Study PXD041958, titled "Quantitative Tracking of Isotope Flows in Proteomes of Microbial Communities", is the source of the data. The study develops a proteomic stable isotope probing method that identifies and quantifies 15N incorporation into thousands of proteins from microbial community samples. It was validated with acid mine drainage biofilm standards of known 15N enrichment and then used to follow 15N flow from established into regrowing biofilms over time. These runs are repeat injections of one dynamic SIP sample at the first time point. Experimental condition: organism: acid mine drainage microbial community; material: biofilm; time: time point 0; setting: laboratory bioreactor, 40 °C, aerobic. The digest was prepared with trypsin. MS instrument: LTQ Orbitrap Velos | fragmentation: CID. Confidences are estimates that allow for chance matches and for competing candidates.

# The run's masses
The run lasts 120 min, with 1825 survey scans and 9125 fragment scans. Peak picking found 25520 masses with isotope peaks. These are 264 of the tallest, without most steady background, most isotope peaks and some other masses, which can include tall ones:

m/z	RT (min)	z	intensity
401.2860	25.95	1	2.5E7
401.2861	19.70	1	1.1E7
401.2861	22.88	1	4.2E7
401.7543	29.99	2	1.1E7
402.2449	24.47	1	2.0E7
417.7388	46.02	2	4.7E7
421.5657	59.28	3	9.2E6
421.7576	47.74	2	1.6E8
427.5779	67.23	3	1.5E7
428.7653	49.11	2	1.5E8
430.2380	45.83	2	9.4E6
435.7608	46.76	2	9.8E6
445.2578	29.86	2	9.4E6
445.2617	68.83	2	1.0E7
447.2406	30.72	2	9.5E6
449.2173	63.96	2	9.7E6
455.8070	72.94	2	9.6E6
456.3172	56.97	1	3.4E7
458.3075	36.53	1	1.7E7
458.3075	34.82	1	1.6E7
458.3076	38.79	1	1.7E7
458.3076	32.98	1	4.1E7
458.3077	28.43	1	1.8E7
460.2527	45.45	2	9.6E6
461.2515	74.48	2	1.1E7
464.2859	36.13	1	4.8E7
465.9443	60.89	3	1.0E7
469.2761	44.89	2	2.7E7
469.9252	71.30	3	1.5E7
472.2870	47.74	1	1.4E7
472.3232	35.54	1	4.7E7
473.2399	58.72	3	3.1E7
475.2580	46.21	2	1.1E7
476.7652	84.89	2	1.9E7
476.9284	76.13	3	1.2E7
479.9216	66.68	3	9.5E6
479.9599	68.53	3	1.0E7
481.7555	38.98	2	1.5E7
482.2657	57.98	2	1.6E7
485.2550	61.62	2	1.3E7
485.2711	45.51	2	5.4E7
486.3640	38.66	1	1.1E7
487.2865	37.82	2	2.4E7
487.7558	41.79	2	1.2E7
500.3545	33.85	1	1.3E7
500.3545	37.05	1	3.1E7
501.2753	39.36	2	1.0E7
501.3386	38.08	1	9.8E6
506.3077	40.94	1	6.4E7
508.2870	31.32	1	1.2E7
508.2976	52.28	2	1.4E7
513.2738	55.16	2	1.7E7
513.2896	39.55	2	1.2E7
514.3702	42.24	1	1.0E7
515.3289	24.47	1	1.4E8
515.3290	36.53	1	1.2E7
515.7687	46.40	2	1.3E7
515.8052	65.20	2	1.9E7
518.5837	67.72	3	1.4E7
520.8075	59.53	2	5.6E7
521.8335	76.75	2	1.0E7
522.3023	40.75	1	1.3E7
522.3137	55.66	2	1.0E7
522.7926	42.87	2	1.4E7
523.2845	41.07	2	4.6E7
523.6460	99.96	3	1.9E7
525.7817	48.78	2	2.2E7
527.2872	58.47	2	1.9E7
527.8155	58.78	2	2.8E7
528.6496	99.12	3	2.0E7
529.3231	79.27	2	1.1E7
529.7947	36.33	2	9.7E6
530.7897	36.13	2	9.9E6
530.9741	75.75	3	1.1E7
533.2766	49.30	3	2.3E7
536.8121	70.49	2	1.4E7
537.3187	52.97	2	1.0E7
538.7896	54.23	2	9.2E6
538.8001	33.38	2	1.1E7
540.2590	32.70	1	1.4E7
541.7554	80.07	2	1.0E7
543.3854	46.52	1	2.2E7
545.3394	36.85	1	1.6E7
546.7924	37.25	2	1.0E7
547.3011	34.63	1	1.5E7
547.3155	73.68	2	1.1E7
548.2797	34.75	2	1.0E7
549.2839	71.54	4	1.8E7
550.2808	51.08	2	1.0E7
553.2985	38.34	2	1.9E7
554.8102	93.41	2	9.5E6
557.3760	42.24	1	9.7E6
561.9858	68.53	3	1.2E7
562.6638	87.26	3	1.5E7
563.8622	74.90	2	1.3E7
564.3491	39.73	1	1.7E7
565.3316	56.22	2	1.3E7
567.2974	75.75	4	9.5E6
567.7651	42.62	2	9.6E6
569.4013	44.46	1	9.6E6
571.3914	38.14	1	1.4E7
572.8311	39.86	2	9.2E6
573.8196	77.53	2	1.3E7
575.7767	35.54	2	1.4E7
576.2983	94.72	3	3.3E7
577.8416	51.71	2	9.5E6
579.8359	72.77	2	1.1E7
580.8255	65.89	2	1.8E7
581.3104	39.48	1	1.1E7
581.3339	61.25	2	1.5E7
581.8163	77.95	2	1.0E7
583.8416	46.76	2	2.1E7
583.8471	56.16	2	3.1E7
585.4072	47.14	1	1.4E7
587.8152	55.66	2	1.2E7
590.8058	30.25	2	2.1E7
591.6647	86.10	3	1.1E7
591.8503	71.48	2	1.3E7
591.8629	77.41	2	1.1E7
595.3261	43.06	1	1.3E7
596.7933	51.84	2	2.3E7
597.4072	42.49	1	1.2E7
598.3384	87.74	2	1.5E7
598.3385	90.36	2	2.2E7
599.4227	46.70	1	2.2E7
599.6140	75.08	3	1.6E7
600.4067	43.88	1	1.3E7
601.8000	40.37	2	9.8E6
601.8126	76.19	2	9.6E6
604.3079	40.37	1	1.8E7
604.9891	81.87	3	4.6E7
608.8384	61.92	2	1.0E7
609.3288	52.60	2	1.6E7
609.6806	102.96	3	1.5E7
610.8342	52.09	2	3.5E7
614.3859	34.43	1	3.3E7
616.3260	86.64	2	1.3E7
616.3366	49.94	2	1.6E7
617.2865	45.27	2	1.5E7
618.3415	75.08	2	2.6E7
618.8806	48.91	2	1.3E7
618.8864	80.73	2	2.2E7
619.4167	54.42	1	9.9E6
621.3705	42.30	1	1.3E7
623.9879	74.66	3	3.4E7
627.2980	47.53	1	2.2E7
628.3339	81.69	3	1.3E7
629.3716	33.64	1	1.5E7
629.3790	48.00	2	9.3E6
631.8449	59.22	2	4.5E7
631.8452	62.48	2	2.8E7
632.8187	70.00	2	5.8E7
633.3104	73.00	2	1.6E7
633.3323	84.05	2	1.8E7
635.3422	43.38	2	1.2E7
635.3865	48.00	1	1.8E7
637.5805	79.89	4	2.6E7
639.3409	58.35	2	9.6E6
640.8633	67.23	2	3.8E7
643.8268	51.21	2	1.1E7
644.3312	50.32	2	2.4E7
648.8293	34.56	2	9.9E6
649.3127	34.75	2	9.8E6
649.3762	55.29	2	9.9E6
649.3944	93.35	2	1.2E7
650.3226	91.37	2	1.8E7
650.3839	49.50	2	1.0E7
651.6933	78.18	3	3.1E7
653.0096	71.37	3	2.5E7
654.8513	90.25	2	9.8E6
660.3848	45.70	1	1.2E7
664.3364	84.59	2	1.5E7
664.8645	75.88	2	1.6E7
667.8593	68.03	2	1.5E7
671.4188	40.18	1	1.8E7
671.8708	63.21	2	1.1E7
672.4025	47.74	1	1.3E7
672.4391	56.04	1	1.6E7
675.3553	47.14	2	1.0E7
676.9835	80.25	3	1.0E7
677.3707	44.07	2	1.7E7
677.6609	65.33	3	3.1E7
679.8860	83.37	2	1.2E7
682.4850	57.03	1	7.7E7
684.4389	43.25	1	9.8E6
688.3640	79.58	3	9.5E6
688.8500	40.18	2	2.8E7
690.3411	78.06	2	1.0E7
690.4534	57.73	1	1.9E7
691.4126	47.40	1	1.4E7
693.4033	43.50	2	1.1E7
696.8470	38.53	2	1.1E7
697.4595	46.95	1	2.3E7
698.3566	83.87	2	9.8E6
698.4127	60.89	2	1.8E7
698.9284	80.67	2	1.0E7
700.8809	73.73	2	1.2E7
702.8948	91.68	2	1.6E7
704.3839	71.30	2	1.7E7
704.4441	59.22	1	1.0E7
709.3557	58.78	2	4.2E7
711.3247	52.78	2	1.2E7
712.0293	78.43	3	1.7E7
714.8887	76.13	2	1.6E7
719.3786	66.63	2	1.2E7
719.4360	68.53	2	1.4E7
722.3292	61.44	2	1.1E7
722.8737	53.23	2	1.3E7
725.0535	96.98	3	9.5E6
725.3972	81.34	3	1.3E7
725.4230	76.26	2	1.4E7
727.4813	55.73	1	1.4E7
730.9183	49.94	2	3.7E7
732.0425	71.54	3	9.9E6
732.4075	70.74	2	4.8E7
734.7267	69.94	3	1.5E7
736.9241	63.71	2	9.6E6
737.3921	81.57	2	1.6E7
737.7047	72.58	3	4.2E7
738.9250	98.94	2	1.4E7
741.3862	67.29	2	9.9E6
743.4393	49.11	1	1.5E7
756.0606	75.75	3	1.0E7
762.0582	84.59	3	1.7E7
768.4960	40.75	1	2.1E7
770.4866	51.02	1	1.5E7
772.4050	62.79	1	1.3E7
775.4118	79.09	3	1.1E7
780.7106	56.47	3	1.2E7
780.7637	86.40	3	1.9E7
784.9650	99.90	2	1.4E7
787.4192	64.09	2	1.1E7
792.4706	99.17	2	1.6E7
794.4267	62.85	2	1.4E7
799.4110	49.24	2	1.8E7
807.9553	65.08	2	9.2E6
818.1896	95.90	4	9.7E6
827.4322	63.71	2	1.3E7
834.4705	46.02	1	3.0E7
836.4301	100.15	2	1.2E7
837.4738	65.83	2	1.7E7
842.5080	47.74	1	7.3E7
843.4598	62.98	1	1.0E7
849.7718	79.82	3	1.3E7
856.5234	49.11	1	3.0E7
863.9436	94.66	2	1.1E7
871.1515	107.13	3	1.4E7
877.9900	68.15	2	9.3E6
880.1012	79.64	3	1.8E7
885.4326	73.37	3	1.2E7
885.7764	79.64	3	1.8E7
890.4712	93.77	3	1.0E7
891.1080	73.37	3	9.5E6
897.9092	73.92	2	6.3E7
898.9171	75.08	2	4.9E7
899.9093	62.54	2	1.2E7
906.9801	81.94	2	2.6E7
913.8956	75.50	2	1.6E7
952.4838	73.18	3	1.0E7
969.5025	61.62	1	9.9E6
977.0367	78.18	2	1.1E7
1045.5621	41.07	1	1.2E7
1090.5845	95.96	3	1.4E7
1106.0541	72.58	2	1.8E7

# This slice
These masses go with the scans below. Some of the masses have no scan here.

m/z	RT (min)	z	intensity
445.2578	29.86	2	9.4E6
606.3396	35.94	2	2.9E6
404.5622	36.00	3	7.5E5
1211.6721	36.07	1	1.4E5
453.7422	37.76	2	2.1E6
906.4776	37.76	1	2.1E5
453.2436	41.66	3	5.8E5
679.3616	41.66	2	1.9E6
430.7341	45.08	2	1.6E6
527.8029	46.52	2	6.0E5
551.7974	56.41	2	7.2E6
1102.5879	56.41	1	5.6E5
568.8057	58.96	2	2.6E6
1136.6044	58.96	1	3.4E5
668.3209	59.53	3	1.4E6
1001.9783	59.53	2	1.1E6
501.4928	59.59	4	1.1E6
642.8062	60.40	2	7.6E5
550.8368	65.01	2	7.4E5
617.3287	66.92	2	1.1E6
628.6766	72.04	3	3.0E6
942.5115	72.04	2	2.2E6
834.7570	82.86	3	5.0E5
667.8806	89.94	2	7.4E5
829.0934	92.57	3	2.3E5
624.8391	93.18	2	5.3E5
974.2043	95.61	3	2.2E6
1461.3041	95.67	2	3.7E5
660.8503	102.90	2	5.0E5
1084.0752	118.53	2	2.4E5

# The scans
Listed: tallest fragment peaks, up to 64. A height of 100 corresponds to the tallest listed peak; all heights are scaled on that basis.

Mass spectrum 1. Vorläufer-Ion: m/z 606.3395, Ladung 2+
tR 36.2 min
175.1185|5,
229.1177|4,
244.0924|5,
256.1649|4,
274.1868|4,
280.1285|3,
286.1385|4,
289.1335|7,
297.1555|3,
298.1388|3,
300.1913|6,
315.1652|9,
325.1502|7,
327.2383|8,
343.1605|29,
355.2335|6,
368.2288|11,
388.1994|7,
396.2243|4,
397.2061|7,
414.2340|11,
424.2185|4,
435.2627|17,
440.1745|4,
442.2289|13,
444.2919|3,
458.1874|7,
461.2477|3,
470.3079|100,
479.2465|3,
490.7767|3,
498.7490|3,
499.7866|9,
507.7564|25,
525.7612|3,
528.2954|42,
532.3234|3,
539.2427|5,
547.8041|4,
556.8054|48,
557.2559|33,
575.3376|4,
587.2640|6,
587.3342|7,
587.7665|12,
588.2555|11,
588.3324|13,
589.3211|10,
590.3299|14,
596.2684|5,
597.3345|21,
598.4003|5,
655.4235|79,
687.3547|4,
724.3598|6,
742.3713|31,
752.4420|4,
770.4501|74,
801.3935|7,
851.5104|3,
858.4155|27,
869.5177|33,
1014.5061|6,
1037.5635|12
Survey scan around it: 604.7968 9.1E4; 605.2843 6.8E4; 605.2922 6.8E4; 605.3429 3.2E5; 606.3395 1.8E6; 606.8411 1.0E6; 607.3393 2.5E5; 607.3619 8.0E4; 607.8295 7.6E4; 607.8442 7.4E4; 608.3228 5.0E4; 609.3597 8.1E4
Peak annotations:
175.1185: y_1 +R
274.1868: y_2 +V
470.3079: y_4 +PV
598.4003: y_5 +K
655.4235: y_6 +G
770.4501: y_7 +D
869.5177: y_8 +V
435.2627: y_8 2+
499.7866: y_9 2+ +Q[+0.9840]
528.2954: y_10 2+ +G
556.8054: y_11 2+ +G
343.1605: b_4
442.2289: b_5 +V
557.2559: b_6 +D
742.3713: b_8 +GK
1037.5635: b_11 +PVV
752.4420: y_7-H2O
851.5104: y_8-H2O
490.7767: y_9-H2O 2+
547.8041: y_11-H2O 2+
325.1502: b_4-H2O
424.2185: b_5-H2O
539.2427: b_6-H2O
596.2684: b_7-H2O
724.3598: b_8-H2O
315.1652: a_4
414.2340: a_5
597.3345: parent-H2O 2+
229.1177: internal-Q[+0.9840]V
244.0924: internal-GGQ[+0.9840]
286.1385: internal-GQ[+0.9840]V
Possible sequences:
  VGGQ[+0.9840]VDGKPVVR (0.99)

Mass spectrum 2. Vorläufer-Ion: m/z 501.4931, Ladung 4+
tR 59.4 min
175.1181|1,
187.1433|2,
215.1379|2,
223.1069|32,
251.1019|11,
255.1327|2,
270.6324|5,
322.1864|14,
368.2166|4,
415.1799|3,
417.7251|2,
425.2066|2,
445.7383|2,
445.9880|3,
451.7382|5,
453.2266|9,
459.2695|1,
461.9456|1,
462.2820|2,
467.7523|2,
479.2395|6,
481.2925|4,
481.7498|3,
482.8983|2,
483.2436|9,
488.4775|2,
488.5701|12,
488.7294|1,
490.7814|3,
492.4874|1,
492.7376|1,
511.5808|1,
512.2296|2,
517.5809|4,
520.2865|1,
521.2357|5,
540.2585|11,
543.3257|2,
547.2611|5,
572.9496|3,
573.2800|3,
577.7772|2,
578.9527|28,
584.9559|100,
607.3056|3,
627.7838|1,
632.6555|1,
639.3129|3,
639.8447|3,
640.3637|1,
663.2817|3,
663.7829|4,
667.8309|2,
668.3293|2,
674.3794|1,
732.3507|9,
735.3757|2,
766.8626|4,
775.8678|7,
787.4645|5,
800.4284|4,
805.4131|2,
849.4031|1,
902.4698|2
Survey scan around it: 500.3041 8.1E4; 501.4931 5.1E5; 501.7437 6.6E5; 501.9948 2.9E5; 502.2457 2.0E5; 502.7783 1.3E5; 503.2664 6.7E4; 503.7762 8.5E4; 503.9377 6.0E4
Peak annotations:
175.1181: y_1 +R
322.1864: y_2 +F
453.2266: y_3 +M
540.2585: y_4 +S
270.6324: y_4 2+
521.2357: y_8 2+
577.7772: y_9 2+ +I
547.2611: y_13 3+
584.9559: y_14 3+ +I
639.3129: y_15 3+ +Y
251.1019: b_2 +SY
849.4031: b_7
425.2066: b_7 2+
481.7498: b_8 2+ +I
667.8309: b_11 2+ +KDE
732.3507: b_12 2+ +E
488.5701: b_12 3+
775.8678: b_13 2+ +S
517.5809: b_13 3+
512.2296: y_8-H2O 2+
766.8626: b_13-H2O 2+
223.1069: a_2
668.3293: b_11 2+ isotope
Possible sequences:
  SYIKENNIKDEESMFR (0.99)

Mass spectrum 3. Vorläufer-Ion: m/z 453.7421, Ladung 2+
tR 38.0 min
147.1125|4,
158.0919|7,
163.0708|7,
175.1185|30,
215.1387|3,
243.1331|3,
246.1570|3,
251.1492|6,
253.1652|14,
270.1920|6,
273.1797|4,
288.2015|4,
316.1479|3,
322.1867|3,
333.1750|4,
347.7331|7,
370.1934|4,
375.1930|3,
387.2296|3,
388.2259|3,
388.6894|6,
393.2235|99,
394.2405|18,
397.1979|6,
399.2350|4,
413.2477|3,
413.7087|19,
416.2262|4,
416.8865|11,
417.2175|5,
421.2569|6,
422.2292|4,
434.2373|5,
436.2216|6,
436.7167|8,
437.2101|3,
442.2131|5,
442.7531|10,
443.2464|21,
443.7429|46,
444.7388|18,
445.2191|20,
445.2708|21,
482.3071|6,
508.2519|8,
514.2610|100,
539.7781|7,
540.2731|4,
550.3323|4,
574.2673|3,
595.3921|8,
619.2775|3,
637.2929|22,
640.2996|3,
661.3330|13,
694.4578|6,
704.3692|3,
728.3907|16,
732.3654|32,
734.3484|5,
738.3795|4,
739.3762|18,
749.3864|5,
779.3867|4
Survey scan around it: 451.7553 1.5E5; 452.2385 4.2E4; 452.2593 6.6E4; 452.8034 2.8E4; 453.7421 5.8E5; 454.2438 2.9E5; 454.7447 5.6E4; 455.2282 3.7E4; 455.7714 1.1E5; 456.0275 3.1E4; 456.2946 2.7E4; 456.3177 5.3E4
Peak annotations:
175.1185: y_1 +R
246.1570: y_2 +A
393.2235: y_3 +F
508.2519: y_4 +D
637.2929: y_5 +E
397.1979: y_6 2+ +R
270.1920: b_2 +IR
399.2350: b_3 +E
514.2610: b_4 +D
661.3330: b_5 +F
732.3654: b_6 +A
158.0919: y_1-NH3
619.2775: y_5-H2O
388.6894: y_6-NH3 2+
253.1652: b_2-NH3
704.3692: a_6
444.7388: parent-H2O 2+
Possible sequences:
  IREDFAR (0.99)

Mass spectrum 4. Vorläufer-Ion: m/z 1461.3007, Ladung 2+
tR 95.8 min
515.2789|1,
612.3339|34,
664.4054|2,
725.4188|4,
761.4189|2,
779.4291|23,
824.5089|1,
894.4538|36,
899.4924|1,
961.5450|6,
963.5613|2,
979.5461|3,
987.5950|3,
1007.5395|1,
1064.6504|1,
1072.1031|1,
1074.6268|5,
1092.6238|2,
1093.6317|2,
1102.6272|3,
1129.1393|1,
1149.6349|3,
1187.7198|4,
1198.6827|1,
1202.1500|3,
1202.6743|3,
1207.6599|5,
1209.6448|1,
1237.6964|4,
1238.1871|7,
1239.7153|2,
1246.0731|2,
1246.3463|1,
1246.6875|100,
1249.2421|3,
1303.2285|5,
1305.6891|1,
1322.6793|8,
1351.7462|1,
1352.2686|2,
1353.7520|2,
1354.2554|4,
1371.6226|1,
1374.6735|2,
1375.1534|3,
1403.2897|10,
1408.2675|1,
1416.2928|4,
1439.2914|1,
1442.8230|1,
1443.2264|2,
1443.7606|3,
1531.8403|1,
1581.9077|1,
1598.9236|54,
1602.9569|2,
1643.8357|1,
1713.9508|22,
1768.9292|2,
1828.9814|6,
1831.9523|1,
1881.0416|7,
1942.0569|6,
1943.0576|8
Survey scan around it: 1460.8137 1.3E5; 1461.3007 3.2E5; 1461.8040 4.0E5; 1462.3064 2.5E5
Peak annotations:
515.2789: y_5
612.3339: y_6 +P
725.4188: y_7 +I
961.5450: y_9 +HV
1074.6268: y_10 +L
1187.7198: y_11 +I
1598.9236: y_15
1713.9508: y_16 +D
1828.9814: y_17 +D
1942.0569: y_18 +L
1149.6349: y_22 2+
1246.6875: y_24 2+ +PP
1303.2285: y_25 2+ +L
1353.7520: y_26 2+ +T
1403.2897: y_27 2+ +V
779.4291: b_8
979.5461: b_10 +TV
1092.6238: b_11 +L
1207.6599: b_12 +D
1322.6793: b_13 +D
1351.7462: b_26 2+
1416.2928: b_27 2+ +E
1581.9077: y_15-NH3
1237.6964: y_24-H2O 2+
1238.1871: y_24-NH3 2+
761.4189: b_8-H2O
1093.6317: b_11 isotope
1354.2554: y_26 2+ isotope
1943.0576: y_18 isotope
Possible sequences:
  DVTLPPGVTVLDDPNTVILHVIPPKAEA at M+1 (0.99)

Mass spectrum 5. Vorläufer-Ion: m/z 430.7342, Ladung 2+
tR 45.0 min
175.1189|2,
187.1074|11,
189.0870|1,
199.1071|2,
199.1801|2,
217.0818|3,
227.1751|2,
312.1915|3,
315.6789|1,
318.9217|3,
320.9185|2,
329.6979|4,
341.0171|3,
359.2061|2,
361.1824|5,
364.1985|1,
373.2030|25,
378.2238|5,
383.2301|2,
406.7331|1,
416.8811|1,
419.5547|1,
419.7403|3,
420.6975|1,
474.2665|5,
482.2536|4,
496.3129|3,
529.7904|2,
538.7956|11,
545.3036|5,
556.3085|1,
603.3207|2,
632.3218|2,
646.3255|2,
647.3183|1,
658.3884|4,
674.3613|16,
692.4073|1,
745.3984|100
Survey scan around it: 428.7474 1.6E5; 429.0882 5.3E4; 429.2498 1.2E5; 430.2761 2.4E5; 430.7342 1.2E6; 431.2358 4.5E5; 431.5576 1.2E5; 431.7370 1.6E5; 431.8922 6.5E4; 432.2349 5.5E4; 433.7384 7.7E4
Peak annotations:
187.1074: y_2 +AP
603.3207: b_5
674.3613: b_6 +A
745.3984: b_7 +A
373.2030: b_7 2+
364.1985: b_7-H2O 2+
Possible sequences:
  VREFAAAP (0.30)

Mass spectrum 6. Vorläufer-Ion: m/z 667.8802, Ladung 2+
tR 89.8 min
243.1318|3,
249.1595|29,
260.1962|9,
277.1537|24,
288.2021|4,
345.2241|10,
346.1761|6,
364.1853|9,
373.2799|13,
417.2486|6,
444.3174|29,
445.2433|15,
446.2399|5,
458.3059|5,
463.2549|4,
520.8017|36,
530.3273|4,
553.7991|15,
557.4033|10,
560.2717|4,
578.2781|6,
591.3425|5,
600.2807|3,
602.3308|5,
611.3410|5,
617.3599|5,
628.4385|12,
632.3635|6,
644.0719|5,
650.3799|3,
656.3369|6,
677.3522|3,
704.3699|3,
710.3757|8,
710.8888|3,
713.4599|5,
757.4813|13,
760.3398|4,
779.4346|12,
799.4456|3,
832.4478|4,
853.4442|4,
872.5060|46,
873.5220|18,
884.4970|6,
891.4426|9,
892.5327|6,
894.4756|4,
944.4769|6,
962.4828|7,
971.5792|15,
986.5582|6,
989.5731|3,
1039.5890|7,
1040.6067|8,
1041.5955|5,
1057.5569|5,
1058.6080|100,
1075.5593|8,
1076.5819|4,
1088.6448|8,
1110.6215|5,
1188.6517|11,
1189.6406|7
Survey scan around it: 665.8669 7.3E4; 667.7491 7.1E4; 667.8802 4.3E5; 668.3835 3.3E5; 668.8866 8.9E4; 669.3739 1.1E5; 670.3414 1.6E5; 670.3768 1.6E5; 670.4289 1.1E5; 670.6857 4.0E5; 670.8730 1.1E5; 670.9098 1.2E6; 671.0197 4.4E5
Peak annotations:
260.1962: y_2 +IK
373.2799: y_3 +L
444.3174: y_4 +A
557.4033: y_5 +I
628.4385: y_6 +A
757.4813: y_7 +E
872.5060: y_8 +D
971.5792: y_9 +V
1058.6080: y_10 +S
611.3410: y_11 2+ +Y
277.1537: b_2 +LY
364.1853: b_3 +S
463.2549: b_4 +V
578.2781: b_5 +D
891.4426: b_8 +EAI
962.4828: b_9 +A
1075.5593: b_10 +L
1188.6517: b_11 +I
1040.6067: y_10-H2O
520.8017: y_10-H2O 2+
602.3308: y_11-H2O 2+
346.1761: b_3-H2O
445.2433: b_4-H2O
560.2717: b_5-H2O
944.4769: b_9-H2O
1057.5569: b_10-H2O
249.1595: a_2
Possible sequences:
  LYSVDEAIALIK (0.99)

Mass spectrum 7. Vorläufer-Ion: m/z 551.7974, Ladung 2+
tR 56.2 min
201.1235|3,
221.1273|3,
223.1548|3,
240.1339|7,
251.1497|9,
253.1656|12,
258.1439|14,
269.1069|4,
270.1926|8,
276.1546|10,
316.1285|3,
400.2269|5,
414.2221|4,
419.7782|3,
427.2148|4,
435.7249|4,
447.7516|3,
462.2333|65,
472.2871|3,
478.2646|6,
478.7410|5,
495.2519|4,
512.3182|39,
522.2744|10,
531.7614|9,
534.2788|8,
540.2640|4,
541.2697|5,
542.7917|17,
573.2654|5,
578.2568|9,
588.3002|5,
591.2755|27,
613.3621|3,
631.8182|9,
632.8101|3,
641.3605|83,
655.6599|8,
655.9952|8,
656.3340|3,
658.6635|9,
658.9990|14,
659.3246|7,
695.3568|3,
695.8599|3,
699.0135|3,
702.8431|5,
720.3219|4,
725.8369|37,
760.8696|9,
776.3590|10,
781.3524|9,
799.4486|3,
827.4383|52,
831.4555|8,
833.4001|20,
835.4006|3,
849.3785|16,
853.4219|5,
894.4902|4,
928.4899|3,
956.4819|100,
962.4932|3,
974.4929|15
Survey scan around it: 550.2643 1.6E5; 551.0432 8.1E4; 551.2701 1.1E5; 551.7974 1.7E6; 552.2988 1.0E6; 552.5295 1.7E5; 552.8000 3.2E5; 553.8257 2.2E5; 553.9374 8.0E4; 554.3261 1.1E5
Peak annotations:
276.1546: y_2 +EK
462.2333: y_3 +W
591.2755: y_4 +E
720.3219: y_5 +E
833.4001: y_6 +L
495.2519: y_7 2+ +R
270.1926: b_2 +IR
512.3182: b_4 +LE
641.3605: b_5 +E
827.4383: b_6 +W
414.2221: b_6 2+
956.4819: b_7 +E
478.7410: b_7 2+
258.1439: y_2-H2O
573.2654: y_4-H2O
253.1656: b_2-NH3
613.3621: a_5
799.4486: a_6
928.4899: a_7
542.7917: parent-H2O 2+
316.1285: internal-EW
Possible sequences:
  IRLEEWEK (0.99)

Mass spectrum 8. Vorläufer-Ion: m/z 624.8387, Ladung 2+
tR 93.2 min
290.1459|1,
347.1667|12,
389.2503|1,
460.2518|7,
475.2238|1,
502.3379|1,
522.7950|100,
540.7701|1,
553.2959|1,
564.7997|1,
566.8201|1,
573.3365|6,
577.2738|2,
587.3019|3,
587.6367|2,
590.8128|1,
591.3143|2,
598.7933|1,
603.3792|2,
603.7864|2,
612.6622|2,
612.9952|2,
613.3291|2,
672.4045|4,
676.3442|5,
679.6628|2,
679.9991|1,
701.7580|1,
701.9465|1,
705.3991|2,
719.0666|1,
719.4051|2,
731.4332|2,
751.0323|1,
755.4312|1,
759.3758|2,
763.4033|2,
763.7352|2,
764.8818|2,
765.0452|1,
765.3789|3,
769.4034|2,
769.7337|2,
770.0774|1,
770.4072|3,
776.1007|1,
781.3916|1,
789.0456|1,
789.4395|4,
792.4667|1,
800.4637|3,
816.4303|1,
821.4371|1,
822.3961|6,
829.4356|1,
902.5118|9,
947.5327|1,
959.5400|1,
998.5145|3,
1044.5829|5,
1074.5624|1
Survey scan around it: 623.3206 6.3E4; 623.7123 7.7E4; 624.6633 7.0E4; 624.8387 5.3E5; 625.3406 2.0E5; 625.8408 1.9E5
Peak annotations:
290.1459: y_2 +DR
347.1667: y_3 +G
460.2518: y_4 +L
573.3365: y_5 +I
672.4045: y_6 +V
800.4637: y_7 +Q
947.5327: y_8 +F
1044.5829: y_9 +P
522.7950: y_9 2+
577.2738: b_5
676.3442: b_6 +V
902.5118: b_8 +IL
959.5400: b_9 +G
1074.5624: b_10 +D
Possible sequences:
  GFPFQVILGDR (0.99)

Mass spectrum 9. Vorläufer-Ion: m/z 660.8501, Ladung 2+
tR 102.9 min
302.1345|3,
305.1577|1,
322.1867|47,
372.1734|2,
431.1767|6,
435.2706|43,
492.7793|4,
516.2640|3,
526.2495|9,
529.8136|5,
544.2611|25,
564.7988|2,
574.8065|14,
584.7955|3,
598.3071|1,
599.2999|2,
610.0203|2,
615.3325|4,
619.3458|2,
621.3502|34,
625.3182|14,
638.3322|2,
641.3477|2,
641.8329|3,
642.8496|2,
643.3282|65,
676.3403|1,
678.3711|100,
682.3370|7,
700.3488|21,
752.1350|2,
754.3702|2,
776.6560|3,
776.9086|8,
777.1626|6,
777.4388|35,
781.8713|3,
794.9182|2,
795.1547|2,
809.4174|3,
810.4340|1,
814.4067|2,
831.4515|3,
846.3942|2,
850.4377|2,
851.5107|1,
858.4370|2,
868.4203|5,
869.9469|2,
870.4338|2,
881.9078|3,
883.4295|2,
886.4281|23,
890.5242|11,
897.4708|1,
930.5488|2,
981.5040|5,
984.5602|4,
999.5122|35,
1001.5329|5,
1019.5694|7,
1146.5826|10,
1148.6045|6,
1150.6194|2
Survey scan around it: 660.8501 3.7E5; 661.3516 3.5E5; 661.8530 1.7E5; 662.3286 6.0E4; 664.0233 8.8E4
Peak annotations:
322.1867: y_2 +FR
435.2706: y_3 +L
621.3502: y_4 +W
678.3711: y_5 +G
777.4388: y_6 +V
890.5242: y_7 +L
1019.5694: y_8 +E
1148.6045: y_9 +E
574.8065: y_9 2+
302.1345: b_3 +TAE
431.1767: b_4 +E
544.2611: b_5 +L
643.3282: b_6 +V
700.3488: b_7 +G
886.4281: b_8 +W
999.5122: b_9 +L
1146.5826: b_10 +F
305.1577: y_2-NH3
526.2495: b_5-H2O
625.3182: b_6-H2O
682.3370: b_7-H2O
868.4203: b_8-H2O
981.5040: b_9-H2O
516.2640: a_5
615.3325: a_6
858.4370: a_8
372.1734: internal-EEL
Possible sequences:
  TAEELVGWLFR (0.99)

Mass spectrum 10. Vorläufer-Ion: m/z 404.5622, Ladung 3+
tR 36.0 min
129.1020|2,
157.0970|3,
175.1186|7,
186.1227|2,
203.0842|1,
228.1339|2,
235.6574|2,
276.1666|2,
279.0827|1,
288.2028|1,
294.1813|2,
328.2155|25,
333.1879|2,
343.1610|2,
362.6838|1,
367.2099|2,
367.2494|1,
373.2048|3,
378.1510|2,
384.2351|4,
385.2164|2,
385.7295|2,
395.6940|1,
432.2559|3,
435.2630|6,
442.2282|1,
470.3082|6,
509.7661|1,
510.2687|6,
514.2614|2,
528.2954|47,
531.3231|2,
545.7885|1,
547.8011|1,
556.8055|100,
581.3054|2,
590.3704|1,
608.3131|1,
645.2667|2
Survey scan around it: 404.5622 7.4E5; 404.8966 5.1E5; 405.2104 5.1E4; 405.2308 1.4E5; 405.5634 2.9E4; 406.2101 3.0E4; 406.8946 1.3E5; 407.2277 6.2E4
Same neutral mass as scan 1, in a different charge state and at about the same time. Recurring here: scan 1's b_4, b_5, y_1, y_4, y_8 2+, y_10 2+ and y_11 2+.
Peak annotations:
175.1186: y_1 +R
470.3082: y_4 +PVV
235.6574: y_4 2+
328.2155: y_6 2+ +GK
385.7295: y_7 2+ +D
435.2630: y_8 2+ +V
528.2954: y_10 2+ +GQ[+0.9840]
556.8055: y_11 2+ +G
157.0970: b_2 +VG
343.1610: b_4 +GQ[+0.9840]
442.2282: b_5 +V
547.8011: y_11-H2O 2+
362.6838: b_8-H2O 2+
129.1020: a_2
186.1227: a_3
Possible sequences:
  VGGQ[+0.9840]VDGKPVVR (0.98)

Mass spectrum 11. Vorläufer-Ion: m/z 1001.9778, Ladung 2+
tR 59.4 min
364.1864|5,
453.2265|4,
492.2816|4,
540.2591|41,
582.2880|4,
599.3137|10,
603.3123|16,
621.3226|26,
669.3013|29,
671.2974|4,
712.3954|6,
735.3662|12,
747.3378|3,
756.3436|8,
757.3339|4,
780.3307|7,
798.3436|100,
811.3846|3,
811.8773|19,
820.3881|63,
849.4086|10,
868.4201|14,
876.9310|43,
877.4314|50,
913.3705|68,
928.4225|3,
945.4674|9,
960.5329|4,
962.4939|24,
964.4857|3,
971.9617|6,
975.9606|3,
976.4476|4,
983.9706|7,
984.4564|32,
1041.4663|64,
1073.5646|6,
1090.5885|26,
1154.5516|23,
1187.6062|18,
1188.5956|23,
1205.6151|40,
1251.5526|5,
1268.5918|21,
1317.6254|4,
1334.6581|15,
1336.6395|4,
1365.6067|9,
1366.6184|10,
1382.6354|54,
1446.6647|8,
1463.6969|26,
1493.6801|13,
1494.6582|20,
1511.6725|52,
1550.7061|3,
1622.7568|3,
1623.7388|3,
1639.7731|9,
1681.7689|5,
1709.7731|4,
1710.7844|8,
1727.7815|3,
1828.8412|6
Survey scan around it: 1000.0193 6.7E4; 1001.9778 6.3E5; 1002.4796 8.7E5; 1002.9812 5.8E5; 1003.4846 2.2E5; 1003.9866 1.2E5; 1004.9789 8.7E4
Same neutral mass as scan 2, at another charge and at about the same time. Recurring here: that scan's b_7, y_3 and y_4.
Peak annotations:
453.2265: y_3 +MFR
540.2591: y_4 +S
669.3013: y_5 +E
798.3436: y_6 +E
913.3705: y_7 +D
1041.4663: y_8 +K
1154.5516: y_9 +I
1268.5918: y_10 +N
1382.6354: y_11 +N
1511.6725: y_12 +E
756.3436: y_12 2+
1639.7731: y_13 +K
820.3881: y_13 2+
876.9310: y_14 2+ +I
364.1864: b_3 +SYI
492.2816: b_4 +K
621.3226: b_5 +E
735.3662: b_6 +N
849.4086: b_7 +N
962.4939: b_8 +I
1090.5885: b_9 +K
1205.6151: b_10 +D
603.3123: b_10 2+
1334.6581: b_11 +E
1463.6969: b_12 +E
1681.7689: b_14 +SM
1828.8412: b_15 +F
780.3307: y_6-H2O
1365.6067: y_11-NH3
1493.6801: y_12-H2O
1494.6582: y_12-NH3
747.3378: y_12-H2O 2+
1622.7568: y_13-NH3
811.3846: y_13-H2O 2+
811.8773: y_13-NH3 2+
868.4201: y_14-NH3 2+
945.4674: b_8-NH3
1073.5646: b_9-NH3
1187.6062: b_10-H2O
1188.5956: b_10-NH3
1317.6254: b_11-NH3
1446.6647: b_12-NH3
877.4314: y_14 2+ isotope
1366.6184: y_11-NH3 isotope
Possible sequences:
  SYIKENNIKDEESMFR (0.99)

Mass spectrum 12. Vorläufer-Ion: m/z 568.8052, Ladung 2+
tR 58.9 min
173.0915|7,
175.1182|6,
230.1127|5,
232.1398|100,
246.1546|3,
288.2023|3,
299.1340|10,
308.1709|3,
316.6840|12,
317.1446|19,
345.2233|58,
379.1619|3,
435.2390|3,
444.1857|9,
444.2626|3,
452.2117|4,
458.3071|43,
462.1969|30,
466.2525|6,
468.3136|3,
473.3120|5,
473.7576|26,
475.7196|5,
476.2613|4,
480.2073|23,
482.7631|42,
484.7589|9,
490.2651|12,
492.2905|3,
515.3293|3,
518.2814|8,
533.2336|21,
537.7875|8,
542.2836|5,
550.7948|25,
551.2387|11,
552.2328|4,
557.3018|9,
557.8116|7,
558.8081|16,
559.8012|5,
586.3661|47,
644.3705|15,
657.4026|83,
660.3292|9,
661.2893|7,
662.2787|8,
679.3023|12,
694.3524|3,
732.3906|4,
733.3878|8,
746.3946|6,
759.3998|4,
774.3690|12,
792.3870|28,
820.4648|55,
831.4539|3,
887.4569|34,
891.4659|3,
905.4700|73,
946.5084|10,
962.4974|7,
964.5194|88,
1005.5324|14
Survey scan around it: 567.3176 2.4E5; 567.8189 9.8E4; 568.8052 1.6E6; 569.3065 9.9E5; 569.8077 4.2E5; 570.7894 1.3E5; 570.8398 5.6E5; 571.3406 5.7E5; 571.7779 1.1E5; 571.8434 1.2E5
Peak annotations:
175.1182: y_1 +R
232.1398: y_2 +G
345.2233: y_3 +L
458.3071: y_4 +I
586.3661: y_5 +Q
657.4026: y_6 +A
820.4648: y_7 +Y
964.5194: y_9 +GS
482.7631: y_9 2+
518.2814: y_10 2+ +A
173.0915: b_2 +TA
230.1127: b_3 +G
317.1446: b_4 +S
480.2073: b_5 +Y
551.2387: b_6 +A
679.3023: b_7 +Q
792.3870: b_8 +I
905.4700: b_9 +L
962.4974: b_10 +G
946.5084: y_9-H2O
473.7576: y_9-H2O 2+
299.1340: b_4-H2O
462.1969: b_5-H2O
533.2336: b_6-H2O
661.2893: b_7-H2O
662.2787: b_7-NH3
774.3690: b_8-H2O
887.4569: b_9-H2O
452.2117: a_5
559.8012: parent-H2O 2+
379.1619: internal-AGSY
Possible sequences:
  TAGSYAQILGR (0.99)

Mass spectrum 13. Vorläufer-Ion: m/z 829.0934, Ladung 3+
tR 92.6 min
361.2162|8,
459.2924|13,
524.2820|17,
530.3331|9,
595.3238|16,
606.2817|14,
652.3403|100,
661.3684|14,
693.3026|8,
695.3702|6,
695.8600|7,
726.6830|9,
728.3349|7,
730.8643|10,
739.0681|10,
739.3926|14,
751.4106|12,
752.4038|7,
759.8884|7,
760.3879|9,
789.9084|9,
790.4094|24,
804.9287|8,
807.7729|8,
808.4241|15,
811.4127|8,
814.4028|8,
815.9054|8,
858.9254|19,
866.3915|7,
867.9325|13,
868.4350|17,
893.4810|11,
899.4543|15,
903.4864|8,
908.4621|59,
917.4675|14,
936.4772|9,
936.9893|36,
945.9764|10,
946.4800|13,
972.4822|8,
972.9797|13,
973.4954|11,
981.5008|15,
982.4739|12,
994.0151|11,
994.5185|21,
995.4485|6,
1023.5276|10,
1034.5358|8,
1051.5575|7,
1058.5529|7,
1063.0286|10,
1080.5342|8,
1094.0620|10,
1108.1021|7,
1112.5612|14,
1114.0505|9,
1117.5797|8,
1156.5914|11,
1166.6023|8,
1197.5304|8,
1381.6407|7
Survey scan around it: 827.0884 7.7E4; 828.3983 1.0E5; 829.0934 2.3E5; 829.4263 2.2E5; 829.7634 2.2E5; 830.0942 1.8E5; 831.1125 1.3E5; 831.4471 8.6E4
Peak annotations:
361.2162: y_3 +VSR
524.2820: y_4 +Y
595.3238: y_5 +A
652.3403: y_6 +G
751.4106: y_7 +V
739.3926: y_14 2+
789.9084: y_15 2+ +T
972.4822: y_18 2+ +FSM
759.8884: b_14 2+
867.9325: b_16 2+ +ES
917.4675: b_17 2+ +V
945.9764: b_18 2+ +G
981.5008: b_19 2+ +A
1063.0286: b_20 2+ +Y
1112.5612: b_21 2+ +V
730.8643: y_14-NH3 2+
815.9054: b_15-NH3 2+
858.9254: b_16-H2O 2+
908.4621: b_17-H2O 2+
972.9797: b_19-NH3 2+
760.3879: b_14 2+ isotope
868.4350: b_16 2+ isotope
946.4800: b_18 2+ isotope
Possible sequences:
  SVLLEFSMTPLDKGESVGAYVSR (0.90)

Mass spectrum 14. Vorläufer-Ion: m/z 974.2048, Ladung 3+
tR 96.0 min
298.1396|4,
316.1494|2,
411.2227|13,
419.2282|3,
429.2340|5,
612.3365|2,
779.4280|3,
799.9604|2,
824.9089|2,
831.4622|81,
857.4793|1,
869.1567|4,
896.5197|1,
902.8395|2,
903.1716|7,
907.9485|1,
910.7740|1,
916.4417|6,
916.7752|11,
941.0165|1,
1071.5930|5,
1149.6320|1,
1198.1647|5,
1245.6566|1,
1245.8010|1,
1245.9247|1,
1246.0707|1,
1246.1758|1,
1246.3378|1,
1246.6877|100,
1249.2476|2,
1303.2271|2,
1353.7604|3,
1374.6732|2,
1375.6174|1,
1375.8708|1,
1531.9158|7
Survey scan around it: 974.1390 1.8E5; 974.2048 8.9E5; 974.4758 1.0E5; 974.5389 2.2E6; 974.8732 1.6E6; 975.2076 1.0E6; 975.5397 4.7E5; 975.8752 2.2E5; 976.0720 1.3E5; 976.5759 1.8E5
Peak annotations:
612.3365: y_6
799.9604: y_15 2+
857.4793: y_16 2+ +D
1071.5930: y_20 2+
1149.6320: y_22 2+ +GV
1198.1647: y_23 2+ +P
1246.6877: y_24 2+ +P
1303.2271: y_25 2+ +L
869.1567: y_25 3+
1353.7604: y_26 2+ +T
902.8395: y_26 3+
316.1494: b_3 +DVT
429.2340: b_4 +L
779.4280: b_8
298.1396: b_3-H2O
411.2227: b_4-H2O
903.1716: y_26 3+ isotope
Possible sequences:
  DVTLPPGVTVLDDPNTVILHVIPPKAEA (0.90)

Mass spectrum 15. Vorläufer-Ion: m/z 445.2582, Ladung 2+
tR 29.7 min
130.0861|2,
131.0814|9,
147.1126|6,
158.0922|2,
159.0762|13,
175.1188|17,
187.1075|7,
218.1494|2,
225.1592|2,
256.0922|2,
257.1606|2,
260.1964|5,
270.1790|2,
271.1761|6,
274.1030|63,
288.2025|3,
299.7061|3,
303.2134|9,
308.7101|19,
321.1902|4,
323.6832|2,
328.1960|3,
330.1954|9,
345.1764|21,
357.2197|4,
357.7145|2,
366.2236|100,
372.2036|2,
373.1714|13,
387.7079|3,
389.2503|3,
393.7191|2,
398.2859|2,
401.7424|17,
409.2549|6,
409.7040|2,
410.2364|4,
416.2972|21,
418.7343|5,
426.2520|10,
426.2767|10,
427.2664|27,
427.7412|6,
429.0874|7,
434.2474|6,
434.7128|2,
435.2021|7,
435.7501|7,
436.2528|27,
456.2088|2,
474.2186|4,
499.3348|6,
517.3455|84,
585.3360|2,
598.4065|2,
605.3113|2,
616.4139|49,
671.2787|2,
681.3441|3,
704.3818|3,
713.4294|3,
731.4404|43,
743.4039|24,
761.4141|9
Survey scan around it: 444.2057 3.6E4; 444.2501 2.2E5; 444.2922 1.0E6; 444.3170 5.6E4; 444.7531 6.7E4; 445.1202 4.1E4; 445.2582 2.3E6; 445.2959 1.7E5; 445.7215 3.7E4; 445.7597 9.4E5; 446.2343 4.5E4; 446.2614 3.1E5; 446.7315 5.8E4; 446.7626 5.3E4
Peak annotations:
147.1126: y_1 +K
303.2134: y_2 +R
416.2972: y_3 +L
616.4139: y_5 +SL
308.7101: y_5 2+
731.4404: y_6 +D
366.2236: y_6 2+
401.7424: y_7 2+ +A
159.0762: b_2 +SA
274.1030: b_3 +D
474.2186: b_5 +SL
743.4039: b_7 +LR
372.2036: b_7 2+
130.0861: y_1-NH3
398.2859: y_3-H2O
598.4065: y_5-H2O
299.7061: y_5-H2O 2+
713.4294: y_6-H2O
357.2197: y_6-H2O 2+
357.7145: y_6-NH3 2+
256.0922: b_3-H2O
456.2088: b_5-H2O
131.0814: a_2
436.2528: parent-H2O 2+
Possible sequences:
  SADSLLRK (0.80)

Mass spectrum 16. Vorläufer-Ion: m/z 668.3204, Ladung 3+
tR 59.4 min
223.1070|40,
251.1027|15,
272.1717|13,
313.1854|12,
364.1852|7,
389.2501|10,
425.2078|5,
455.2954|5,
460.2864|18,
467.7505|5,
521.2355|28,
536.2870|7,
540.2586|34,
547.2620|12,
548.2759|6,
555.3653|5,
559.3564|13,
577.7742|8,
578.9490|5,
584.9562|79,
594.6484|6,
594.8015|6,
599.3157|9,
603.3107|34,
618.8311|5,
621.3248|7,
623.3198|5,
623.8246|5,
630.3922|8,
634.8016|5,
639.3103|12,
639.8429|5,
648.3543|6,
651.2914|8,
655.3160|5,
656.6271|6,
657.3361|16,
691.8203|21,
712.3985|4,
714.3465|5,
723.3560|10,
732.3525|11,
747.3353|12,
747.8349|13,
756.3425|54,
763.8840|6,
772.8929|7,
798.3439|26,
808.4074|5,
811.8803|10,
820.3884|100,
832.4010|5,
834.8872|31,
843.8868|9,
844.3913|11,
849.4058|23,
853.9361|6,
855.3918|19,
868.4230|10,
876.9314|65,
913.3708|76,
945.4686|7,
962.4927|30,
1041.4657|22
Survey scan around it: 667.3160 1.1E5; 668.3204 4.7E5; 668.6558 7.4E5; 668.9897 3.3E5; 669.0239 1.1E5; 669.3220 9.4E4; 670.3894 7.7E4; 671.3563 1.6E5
Same neutral mass as scan 11, at another charge and at about the same time. Recurring here: scan 11's b_10 2+, y_4, y_6, y_7, y_8, y_12 2+, y_13 2+ and y_14 2+.
Peak annotations:
540.2586: y_4
798.3439: y_6 +EE
913.3708: y_7 +D
1041.4657: y_8 +K
521.2355: y_8 2+
577.7742: y_9 2+ +I
634.8016: y_10 2+ +N
691.8203: y_11 2+ +N
756.3425: y_12 2+ +E
820.3884: y_13 2+ +K
547.2620: y_13 3+
876.9314: y_14 2+ +I
584.9562: y_14 3+
639.3103: y_15 3+ +Y
251.1027: b_2 +SY
364.1852: b_3 +I
621.3248: b_5 +KE
849.4058: b_7 +NN
425.2078: b_7 2+
962.4927: b_8 +I
603.3107: b_10 2+ +KD
732.3525: b_12 2+ +EE
651.2914: y_5-H2O
747.3353: y_12-H2O 2+
747.8349: y_12-NH3 2+
811.8803: y_13-NH3 2+
868.4230: y_14-NH3 2+
945.4686: b_8-NH3
594.8015: b_10-NH3 2+
223.1070: a_2
Possible sequences:
  SYIKENNIKDEESMFR (0.99)

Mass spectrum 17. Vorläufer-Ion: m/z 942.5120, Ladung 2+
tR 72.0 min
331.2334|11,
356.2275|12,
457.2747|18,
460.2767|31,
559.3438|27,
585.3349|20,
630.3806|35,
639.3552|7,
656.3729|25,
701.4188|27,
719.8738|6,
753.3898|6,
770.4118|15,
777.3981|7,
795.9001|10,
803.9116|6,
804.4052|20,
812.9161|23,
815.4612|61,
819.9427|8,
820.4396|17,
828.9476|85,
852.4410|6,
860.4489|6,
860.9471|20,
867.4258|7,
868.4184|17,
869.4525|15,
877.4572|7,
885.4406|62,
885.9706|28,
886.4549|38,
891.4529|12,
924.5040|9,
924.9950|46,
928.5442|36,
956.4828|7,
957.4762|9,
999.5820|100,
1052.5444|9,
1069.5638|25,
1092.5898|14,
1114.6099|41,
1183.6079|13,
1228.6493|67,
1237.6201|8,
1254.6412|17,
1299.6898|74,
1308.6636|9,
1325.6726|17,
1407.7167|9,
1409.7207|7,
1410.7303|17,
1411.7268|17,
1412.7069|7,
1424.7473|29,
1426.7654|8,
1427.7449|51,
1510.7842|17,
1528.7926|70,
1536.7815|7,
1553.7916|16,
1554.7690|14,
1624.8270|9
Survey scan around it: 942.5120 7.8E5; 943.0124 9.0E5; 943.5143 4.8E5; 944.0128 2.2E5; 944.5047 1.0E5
Peak annotations:
331.2334: y_3 +AIK
460.2767: y_4 +E
559.3438: y_5 +V
630.3806: y_6 +A
701.4188: y_7 +A
815.4612: y_8 +N
928.5442: y_9 +L
999.5820: y_10 +A
1114.6099: y_11 +D
1228.6493: y_12 +N
1299.6898: y_13 +A
1427.7449: y_14 +Q
1528.7926: y_15 +T
828.9476: y_16 2+ +K
885.9706: y_17 2+ +N
356.2275: b_3 +INK
457.2747: b_4 +T
585.3349: b_5 +Q
656.3729: b_6 +A
770.4118: b_7 +N
885.4406: b_8 +D
956.4828: b_9 +A
1069.5638: b_10 +L
1183.6079: b_11 +N
1254.6412: b_12 +A
1325.6726: b_13 +A
1424.7473: b_14 +V
1553.7916: b_15 +E
777.3981: b_15 2+
1624.8270: b_16 +A
812.9161: b_16 2+
869.4525: b_17 2+ +I
1410.7303: y_14-NH3
1510.7842: y_15-H2O
819.9427: y_16-H2O 2+
820.4396: y_16-NH3 2+
877.4572: y_17-NH3 2+
753.3898: b_7-NH3
867.4258: b_8-H2O
868.4184: b_8-NH3
1052.5444: b_10-NH3
1237.6201: b_12-NH3
1308.6636: b_13-NH3
1407.7167: b_14-NH3
803.9116: b_16-H2O 2+
804.4052: b_16-NH3 2+
860.4489: b_17-H2O 2+
860.9471: b_17-NH3 2+
1411.7268: y_14-NH3 isotope
Possible sequences:
  INKTQANDALNAAVEAIK (0.99)

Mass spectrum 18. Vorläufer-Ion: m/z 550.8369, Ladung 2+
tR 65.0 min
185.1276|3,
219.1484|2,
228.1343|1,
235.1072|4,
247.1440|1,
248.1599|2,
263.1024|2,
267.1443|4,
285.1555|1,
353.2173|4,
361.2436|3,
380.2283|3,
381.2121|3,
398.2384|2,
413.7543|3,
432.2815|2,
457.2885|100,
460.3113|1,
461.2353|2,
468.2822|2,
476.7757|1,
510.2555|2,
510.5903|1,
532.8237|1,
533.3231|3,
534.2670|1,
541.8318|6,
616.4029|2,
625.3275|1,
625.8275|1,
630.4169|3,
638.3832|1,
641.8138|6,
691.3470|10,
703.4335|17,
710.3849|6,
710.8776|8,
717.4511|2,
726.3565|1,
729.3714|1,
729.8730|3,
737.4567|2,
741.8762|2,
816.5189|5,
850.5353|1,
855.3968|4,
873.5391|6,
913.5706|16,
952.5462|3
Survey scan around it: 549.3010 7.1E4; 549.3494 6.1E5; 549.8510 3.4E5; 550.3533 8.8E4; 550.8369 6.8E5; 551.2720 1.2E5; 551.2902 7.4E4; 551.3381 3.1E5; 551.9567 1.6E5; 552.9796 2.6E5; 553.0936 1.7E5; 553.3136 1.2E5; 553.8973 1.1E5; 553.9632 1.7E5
Peak annotations:
248.1599: y_2 +TK
361.2436: y_3 +L
432.2815: y_4 +A
616.4029: y_6 +AI
703.4335: y_7 +S
816.5189: y_8 +I
873.5391: y_9 +G
228.1343: b_2 +IN
285.1555: b_3 +G
398.2384: b_4 +I
267.1443: b_3-H2O
380.2283: b_4-H2O
381.2121: b_4-NH3
541.8318: parent-H2O 2+
Possible sequences:
  INGISAIALTK (0.99)

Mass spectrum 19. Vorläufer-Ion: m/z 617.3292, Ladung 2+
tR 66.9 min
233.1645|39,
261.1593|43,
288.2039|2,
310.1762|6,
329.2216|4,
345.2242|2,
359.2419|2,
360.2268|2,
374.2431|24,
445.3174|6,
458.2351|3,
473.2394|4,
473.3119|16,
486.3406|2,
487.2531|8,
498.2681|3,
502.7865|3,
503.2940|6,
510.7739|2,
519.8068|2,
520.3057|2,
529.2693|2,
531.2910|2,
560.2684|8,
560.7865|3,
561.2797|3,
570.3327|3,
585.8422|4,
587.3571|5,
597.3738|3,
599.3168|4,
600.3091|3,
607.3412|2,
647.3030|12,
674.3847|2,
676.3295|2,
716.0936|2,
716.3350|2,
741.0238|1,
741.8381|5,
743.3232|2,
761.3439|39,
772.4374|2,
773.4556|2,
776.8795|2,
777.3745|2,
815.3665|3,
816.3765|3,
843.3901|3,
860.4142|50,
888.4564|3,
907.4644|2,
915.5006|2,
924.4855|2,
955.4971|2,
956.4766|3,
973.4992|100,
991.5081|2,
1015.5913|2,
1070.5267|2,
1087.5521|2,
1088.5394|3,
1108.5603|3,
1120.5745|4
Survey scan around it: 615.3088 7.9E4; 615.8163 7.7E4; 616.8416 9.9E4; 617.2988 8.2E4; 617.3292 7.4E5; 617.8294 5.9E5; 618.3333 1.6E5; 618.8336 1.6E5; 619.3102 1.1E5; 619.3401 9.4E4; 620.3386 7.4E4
Peak annotations:
310.1762: y_2 +YK
473.2394: y_3 +Y
560.2684: y_4 +S
647.3030: y_5 +S
761.3439: y_6 +N
860.4142: y_7 +V
973.4992: y_8 +I
487.2531: y_8 2+
1120.5745: y_9 +F
560.7865: y_9 2+
261.1593: b_2 +IF
374.2431: b_3 +I
473.3119: b_4 +V
587.3571: b_5 +N
674.3847: b_6 +S
924.4855: b_8 +SY
1087.5521: b_9 +Y
843.3901: y_7-NH3
956.4766: y_8-NH3
570.3327: b_5-NH3
1070.5267: b_9-NH3
233.1645: a_2
445.3174: a_4
360.2268: internal-FIV
Possible sequences:
  IFIVNSSYYK (0.99)

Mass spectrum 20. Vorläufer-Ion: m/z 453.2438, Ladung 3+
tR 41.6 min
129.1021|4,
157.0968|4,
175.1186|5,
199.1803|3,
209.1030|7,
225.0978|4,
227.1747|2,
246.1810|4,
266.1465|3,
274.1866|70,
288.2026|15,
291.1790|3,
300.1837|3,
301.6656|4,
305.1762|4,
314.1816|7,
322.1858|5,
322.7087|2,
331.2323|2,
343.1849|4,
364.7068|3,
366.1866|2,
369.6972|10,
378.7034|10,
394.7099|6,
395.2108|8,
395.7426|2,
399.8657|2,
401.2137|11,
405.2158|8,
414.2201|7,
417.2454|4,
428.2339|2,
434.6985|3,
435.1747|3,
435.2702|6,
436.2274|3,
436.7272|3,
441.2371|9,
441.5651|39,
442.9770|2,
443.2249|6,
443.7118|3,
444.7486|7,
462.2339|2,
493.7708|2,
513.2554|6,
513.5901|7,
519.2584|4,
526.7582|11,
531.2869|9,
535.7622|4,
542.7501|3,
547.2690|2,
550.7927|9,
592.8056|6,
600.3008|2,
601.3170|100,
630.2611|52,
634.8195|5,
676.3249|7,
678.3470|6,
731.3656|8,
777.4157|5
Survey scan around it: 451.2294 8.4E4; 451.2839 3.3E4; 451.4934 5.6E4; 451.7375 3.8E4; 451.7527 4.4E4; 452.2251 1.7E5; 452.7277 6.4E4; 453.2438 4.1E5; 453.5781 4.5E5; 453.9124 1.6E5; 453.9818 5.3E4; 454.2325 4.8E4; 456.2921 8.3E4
Peak annotations:
175.1186: y_1 +R
288.2026: y_2 +L
417.2454: y_3 +E
531.2869: y_4 +N
266.1465: y_4 2+
301.6656: y_5 2+ +A
731.3656: y_6 +Q[+0.9840]
366.1866: y_6 2+
493.7708: y_8 2+ +RV
550.7927: y_9 2+ +N
601.3170: y_10 2+ +T
401.2137: y_10 3+
157.0968: b_2 +GV
314.1816: b_6 2+
378.7034: b_7 2+ +Q[+0.9840]
414.2201: b_8 2+ +A
535.7622: b_10 2+ +NE
592.8056: y_10-NH3 2+
305.1762: b_6-H2O 2+
369.6972: b_7-H2O 2+
405.2158: b_8-H2O 2+
462.2339: b_9-H2O 2+
526.7582: b_10-H2O 2+
129.1021: a_2
Possible sequences:
  GVTNRVQ[+0.9840]ANELR (0.99)

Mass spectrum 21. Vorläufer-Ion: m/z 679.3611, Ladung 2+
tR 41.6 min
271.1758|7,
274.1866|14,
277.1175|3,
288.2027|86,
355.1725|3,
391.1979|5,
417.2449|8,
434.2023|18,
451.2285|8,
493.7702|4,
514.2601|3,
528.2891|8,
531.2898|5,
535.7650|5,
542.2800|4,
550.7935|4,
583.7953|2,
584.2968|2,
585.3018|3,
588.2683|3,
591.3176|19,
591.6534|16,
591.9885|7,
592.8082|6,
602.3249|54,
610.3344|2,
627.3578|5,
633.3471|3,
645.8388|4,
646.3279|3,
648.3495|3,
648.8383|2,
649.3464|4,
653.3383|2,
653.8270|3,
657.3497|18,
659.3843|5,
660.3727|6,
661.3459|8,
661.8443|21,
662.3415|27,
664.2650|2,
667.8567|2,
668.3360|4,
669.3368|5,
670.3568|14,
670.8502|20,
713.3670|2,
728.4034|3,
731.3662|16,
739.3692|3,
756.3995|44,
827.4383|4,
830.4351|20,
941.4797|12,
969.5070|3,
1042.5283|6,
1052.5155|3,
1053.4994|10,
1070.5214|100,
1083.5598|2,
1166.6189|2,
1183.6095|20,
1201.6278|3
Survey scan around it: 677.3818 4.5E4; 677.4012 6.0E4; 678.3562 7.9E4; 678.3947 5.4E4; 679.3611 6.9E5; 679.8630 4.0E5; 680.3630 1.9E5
Same neutral mass as scan 20, at another charge and at about the same time. The peaks in common include scan 20's b_10 2+, y_2, y_3, y_4, y_6, y_8 2+ and y_9 2+.
Peak annotations:
288.2027: y_2 +LR
417.2449: y_3 +E
531.2898: y_4 +N
602.3249: y_5 +A
731.3662: y_6 +Q[+0.9840]
830.4351: y_7 +V
493.7702: y_8 2+ +R
550.7935: y_9 2+ +N
1201.6278: y_10 +T
528.2891: b_5
627.3578: b_6 +V
756.3995: b_7 +Q[+0.9840]
827.4383: b_8 +A
941.4797: b_9 +N
1070.5214: b_10 +E
535.7650: b_10 2+
1183.6095: b_11 +L
271.1758: y_2-NH3
514.2601: y_4-NH3
585.3018: y_5-NH3
969.5070: y_8-NH3
1083.5598: y_9-NH3
542.2800: y_9-NH3 2+
592.8082: y_10-NH3 2+
610.3344: b_6-NH3
739.3692: b_7-NH3
1052.5155: b_10-H2O
1053.4994: b_10-NH3
583.7953: b_11-NH3 2+
728.4034: a_7
1042.5283: a_10
670.3568: parent-H2O 2+
670.8502: parent-NH3 2+
584.2968: b_11-NH3 2+ isotope
Possible sequences:
  GVTNRVQ[+0.9840]ANELR (0.99)

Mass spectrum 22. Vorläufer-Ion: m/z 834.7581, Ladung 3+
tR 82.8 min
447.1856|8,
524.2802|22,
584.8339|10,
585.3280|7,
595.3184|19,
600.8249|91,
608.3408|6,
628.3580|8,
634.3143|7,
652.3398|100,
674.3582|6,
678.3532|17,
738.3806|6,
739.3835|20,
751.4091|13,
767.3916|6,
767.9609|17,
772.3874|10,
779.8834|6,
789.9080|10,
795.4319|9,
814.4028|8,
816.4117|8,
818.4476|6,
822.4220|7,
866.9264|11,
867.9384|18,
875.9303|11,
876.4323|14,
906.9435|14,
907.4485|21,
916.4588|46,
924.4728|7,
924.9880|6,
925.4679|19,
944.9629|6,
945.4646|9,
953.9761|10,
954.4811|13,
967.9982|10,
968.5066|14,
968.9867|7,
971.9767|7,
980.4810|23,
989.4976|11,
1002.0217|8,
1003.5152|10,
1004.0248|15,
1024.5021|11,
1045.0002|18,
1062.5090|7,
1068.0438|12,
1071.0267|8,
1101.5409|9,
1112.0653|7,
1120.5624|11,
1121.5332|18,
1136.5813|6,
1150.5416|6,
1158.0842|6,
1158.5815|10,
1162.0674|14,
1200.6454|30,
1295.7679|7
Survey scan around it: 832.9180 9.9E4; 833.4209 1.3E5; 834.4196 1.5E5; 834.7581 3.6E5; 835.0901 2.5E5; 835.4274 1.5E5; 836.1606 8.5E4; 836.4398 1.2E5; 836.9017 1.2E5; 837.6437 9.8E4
Peak annotations:
524.2802: y_4
595.3184: y_5 +A
652.3398: y_6 +G
751.4091: y_7 +V
634.3143: y_12 2+
789.9080: y_15 2+ +TPL
906.9435: y_17 2+ +SM[+15.9949]
980.4810: y_18 2+ +F
1045.0002: y_19 2+ +E
1101.5409: y_20 2+ +L
1158.0842: y_21 2+ +L
772.3874: y_21 3+
1024.5021: b_9
739.3835: b_13 2+
875.9303: b_16 2+ +GES
925.4679: b_17 2+ +V
953.9761: b_18 2+ +G
989.4976: b_19 2+ +A
1071.0267: b_20 2+ +Y
1120.5624: b_21 2+ +V
866.9264: b_16-H2O 2+
916.4588: b_17-H2O 2+
944.9629: b_18-H2O 2+
945.4646: b_18-NH3 2+
1062.5090: b_20-NH3 2+
876.4323: b_16 2+ isotope
907.4485: y_17 2+ isotope
954.4811: b_18 2+ isotope
1158.5815: y_21 2+ isotope
Possible sequences:
  SVLLEFSM[+15.9949]TPLDKGESVGAYVSR at M+1 (0.99)

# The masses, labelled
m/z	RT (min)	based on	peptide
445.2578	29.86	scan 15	SADSLLRK (uncertain)
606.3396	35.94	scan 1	VGGQ[+0.9840]VDGKPVVR
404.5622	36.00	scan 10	VGGQ[+0.9840]VDGKPVVR
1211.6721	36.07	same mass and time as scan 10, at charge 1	VGGQ[+0.9840]VDGKPVVR
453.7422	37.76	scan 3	IREDFAR
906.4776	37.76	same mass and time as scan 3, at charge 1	IREDFAR
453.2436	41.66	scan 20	GVTNRVQ[+0.9840]ANELR
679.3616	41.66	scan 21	GVTNRVQ[+0.9840]ANELR
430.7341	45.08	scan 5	VREFAAAP (only a guess)
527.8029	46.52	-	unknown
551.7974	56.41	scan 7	IRLEEWEK
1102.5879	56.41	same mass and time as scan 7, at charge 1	IRLEEWEK
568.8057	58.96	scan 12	TAGSYAQILGR
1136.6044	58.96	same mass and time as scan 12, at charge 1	TAGSYAQILGR
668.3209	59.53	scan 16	SYIKENNIKDEESMFR
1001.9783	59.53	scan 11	SYIKENNIKDEESMFR
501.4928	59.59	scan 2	SYIKENNIKDEESMFR
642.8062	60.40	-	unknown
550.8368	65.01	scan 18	INGISAIALTK
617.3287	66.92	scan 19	IFIVNSSYYK
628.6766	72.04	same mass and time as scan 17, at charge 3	INKTQANDALNAAVEAIK
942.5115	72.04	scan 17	INKTQANDALNAAVEAIK
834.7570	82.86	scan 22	SVLLEFSM[+15.9949]TPLDKGESVGAYVSR at M+1
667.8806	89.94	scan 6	LYSVDEAIALIK
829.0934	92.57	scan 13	SVLLEFSMTPLDKGESVGAYVSR
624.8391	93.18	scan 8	GFPFQVILGDR
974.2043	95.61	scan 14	DVTLPPGVTVLDDPNTVILHVIPPKAEA
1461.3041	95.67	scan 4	DVTLPPGVTVLDDPNTVILHVIPPKAEA at M+1
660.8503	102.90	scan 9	TAEELVGWLFR
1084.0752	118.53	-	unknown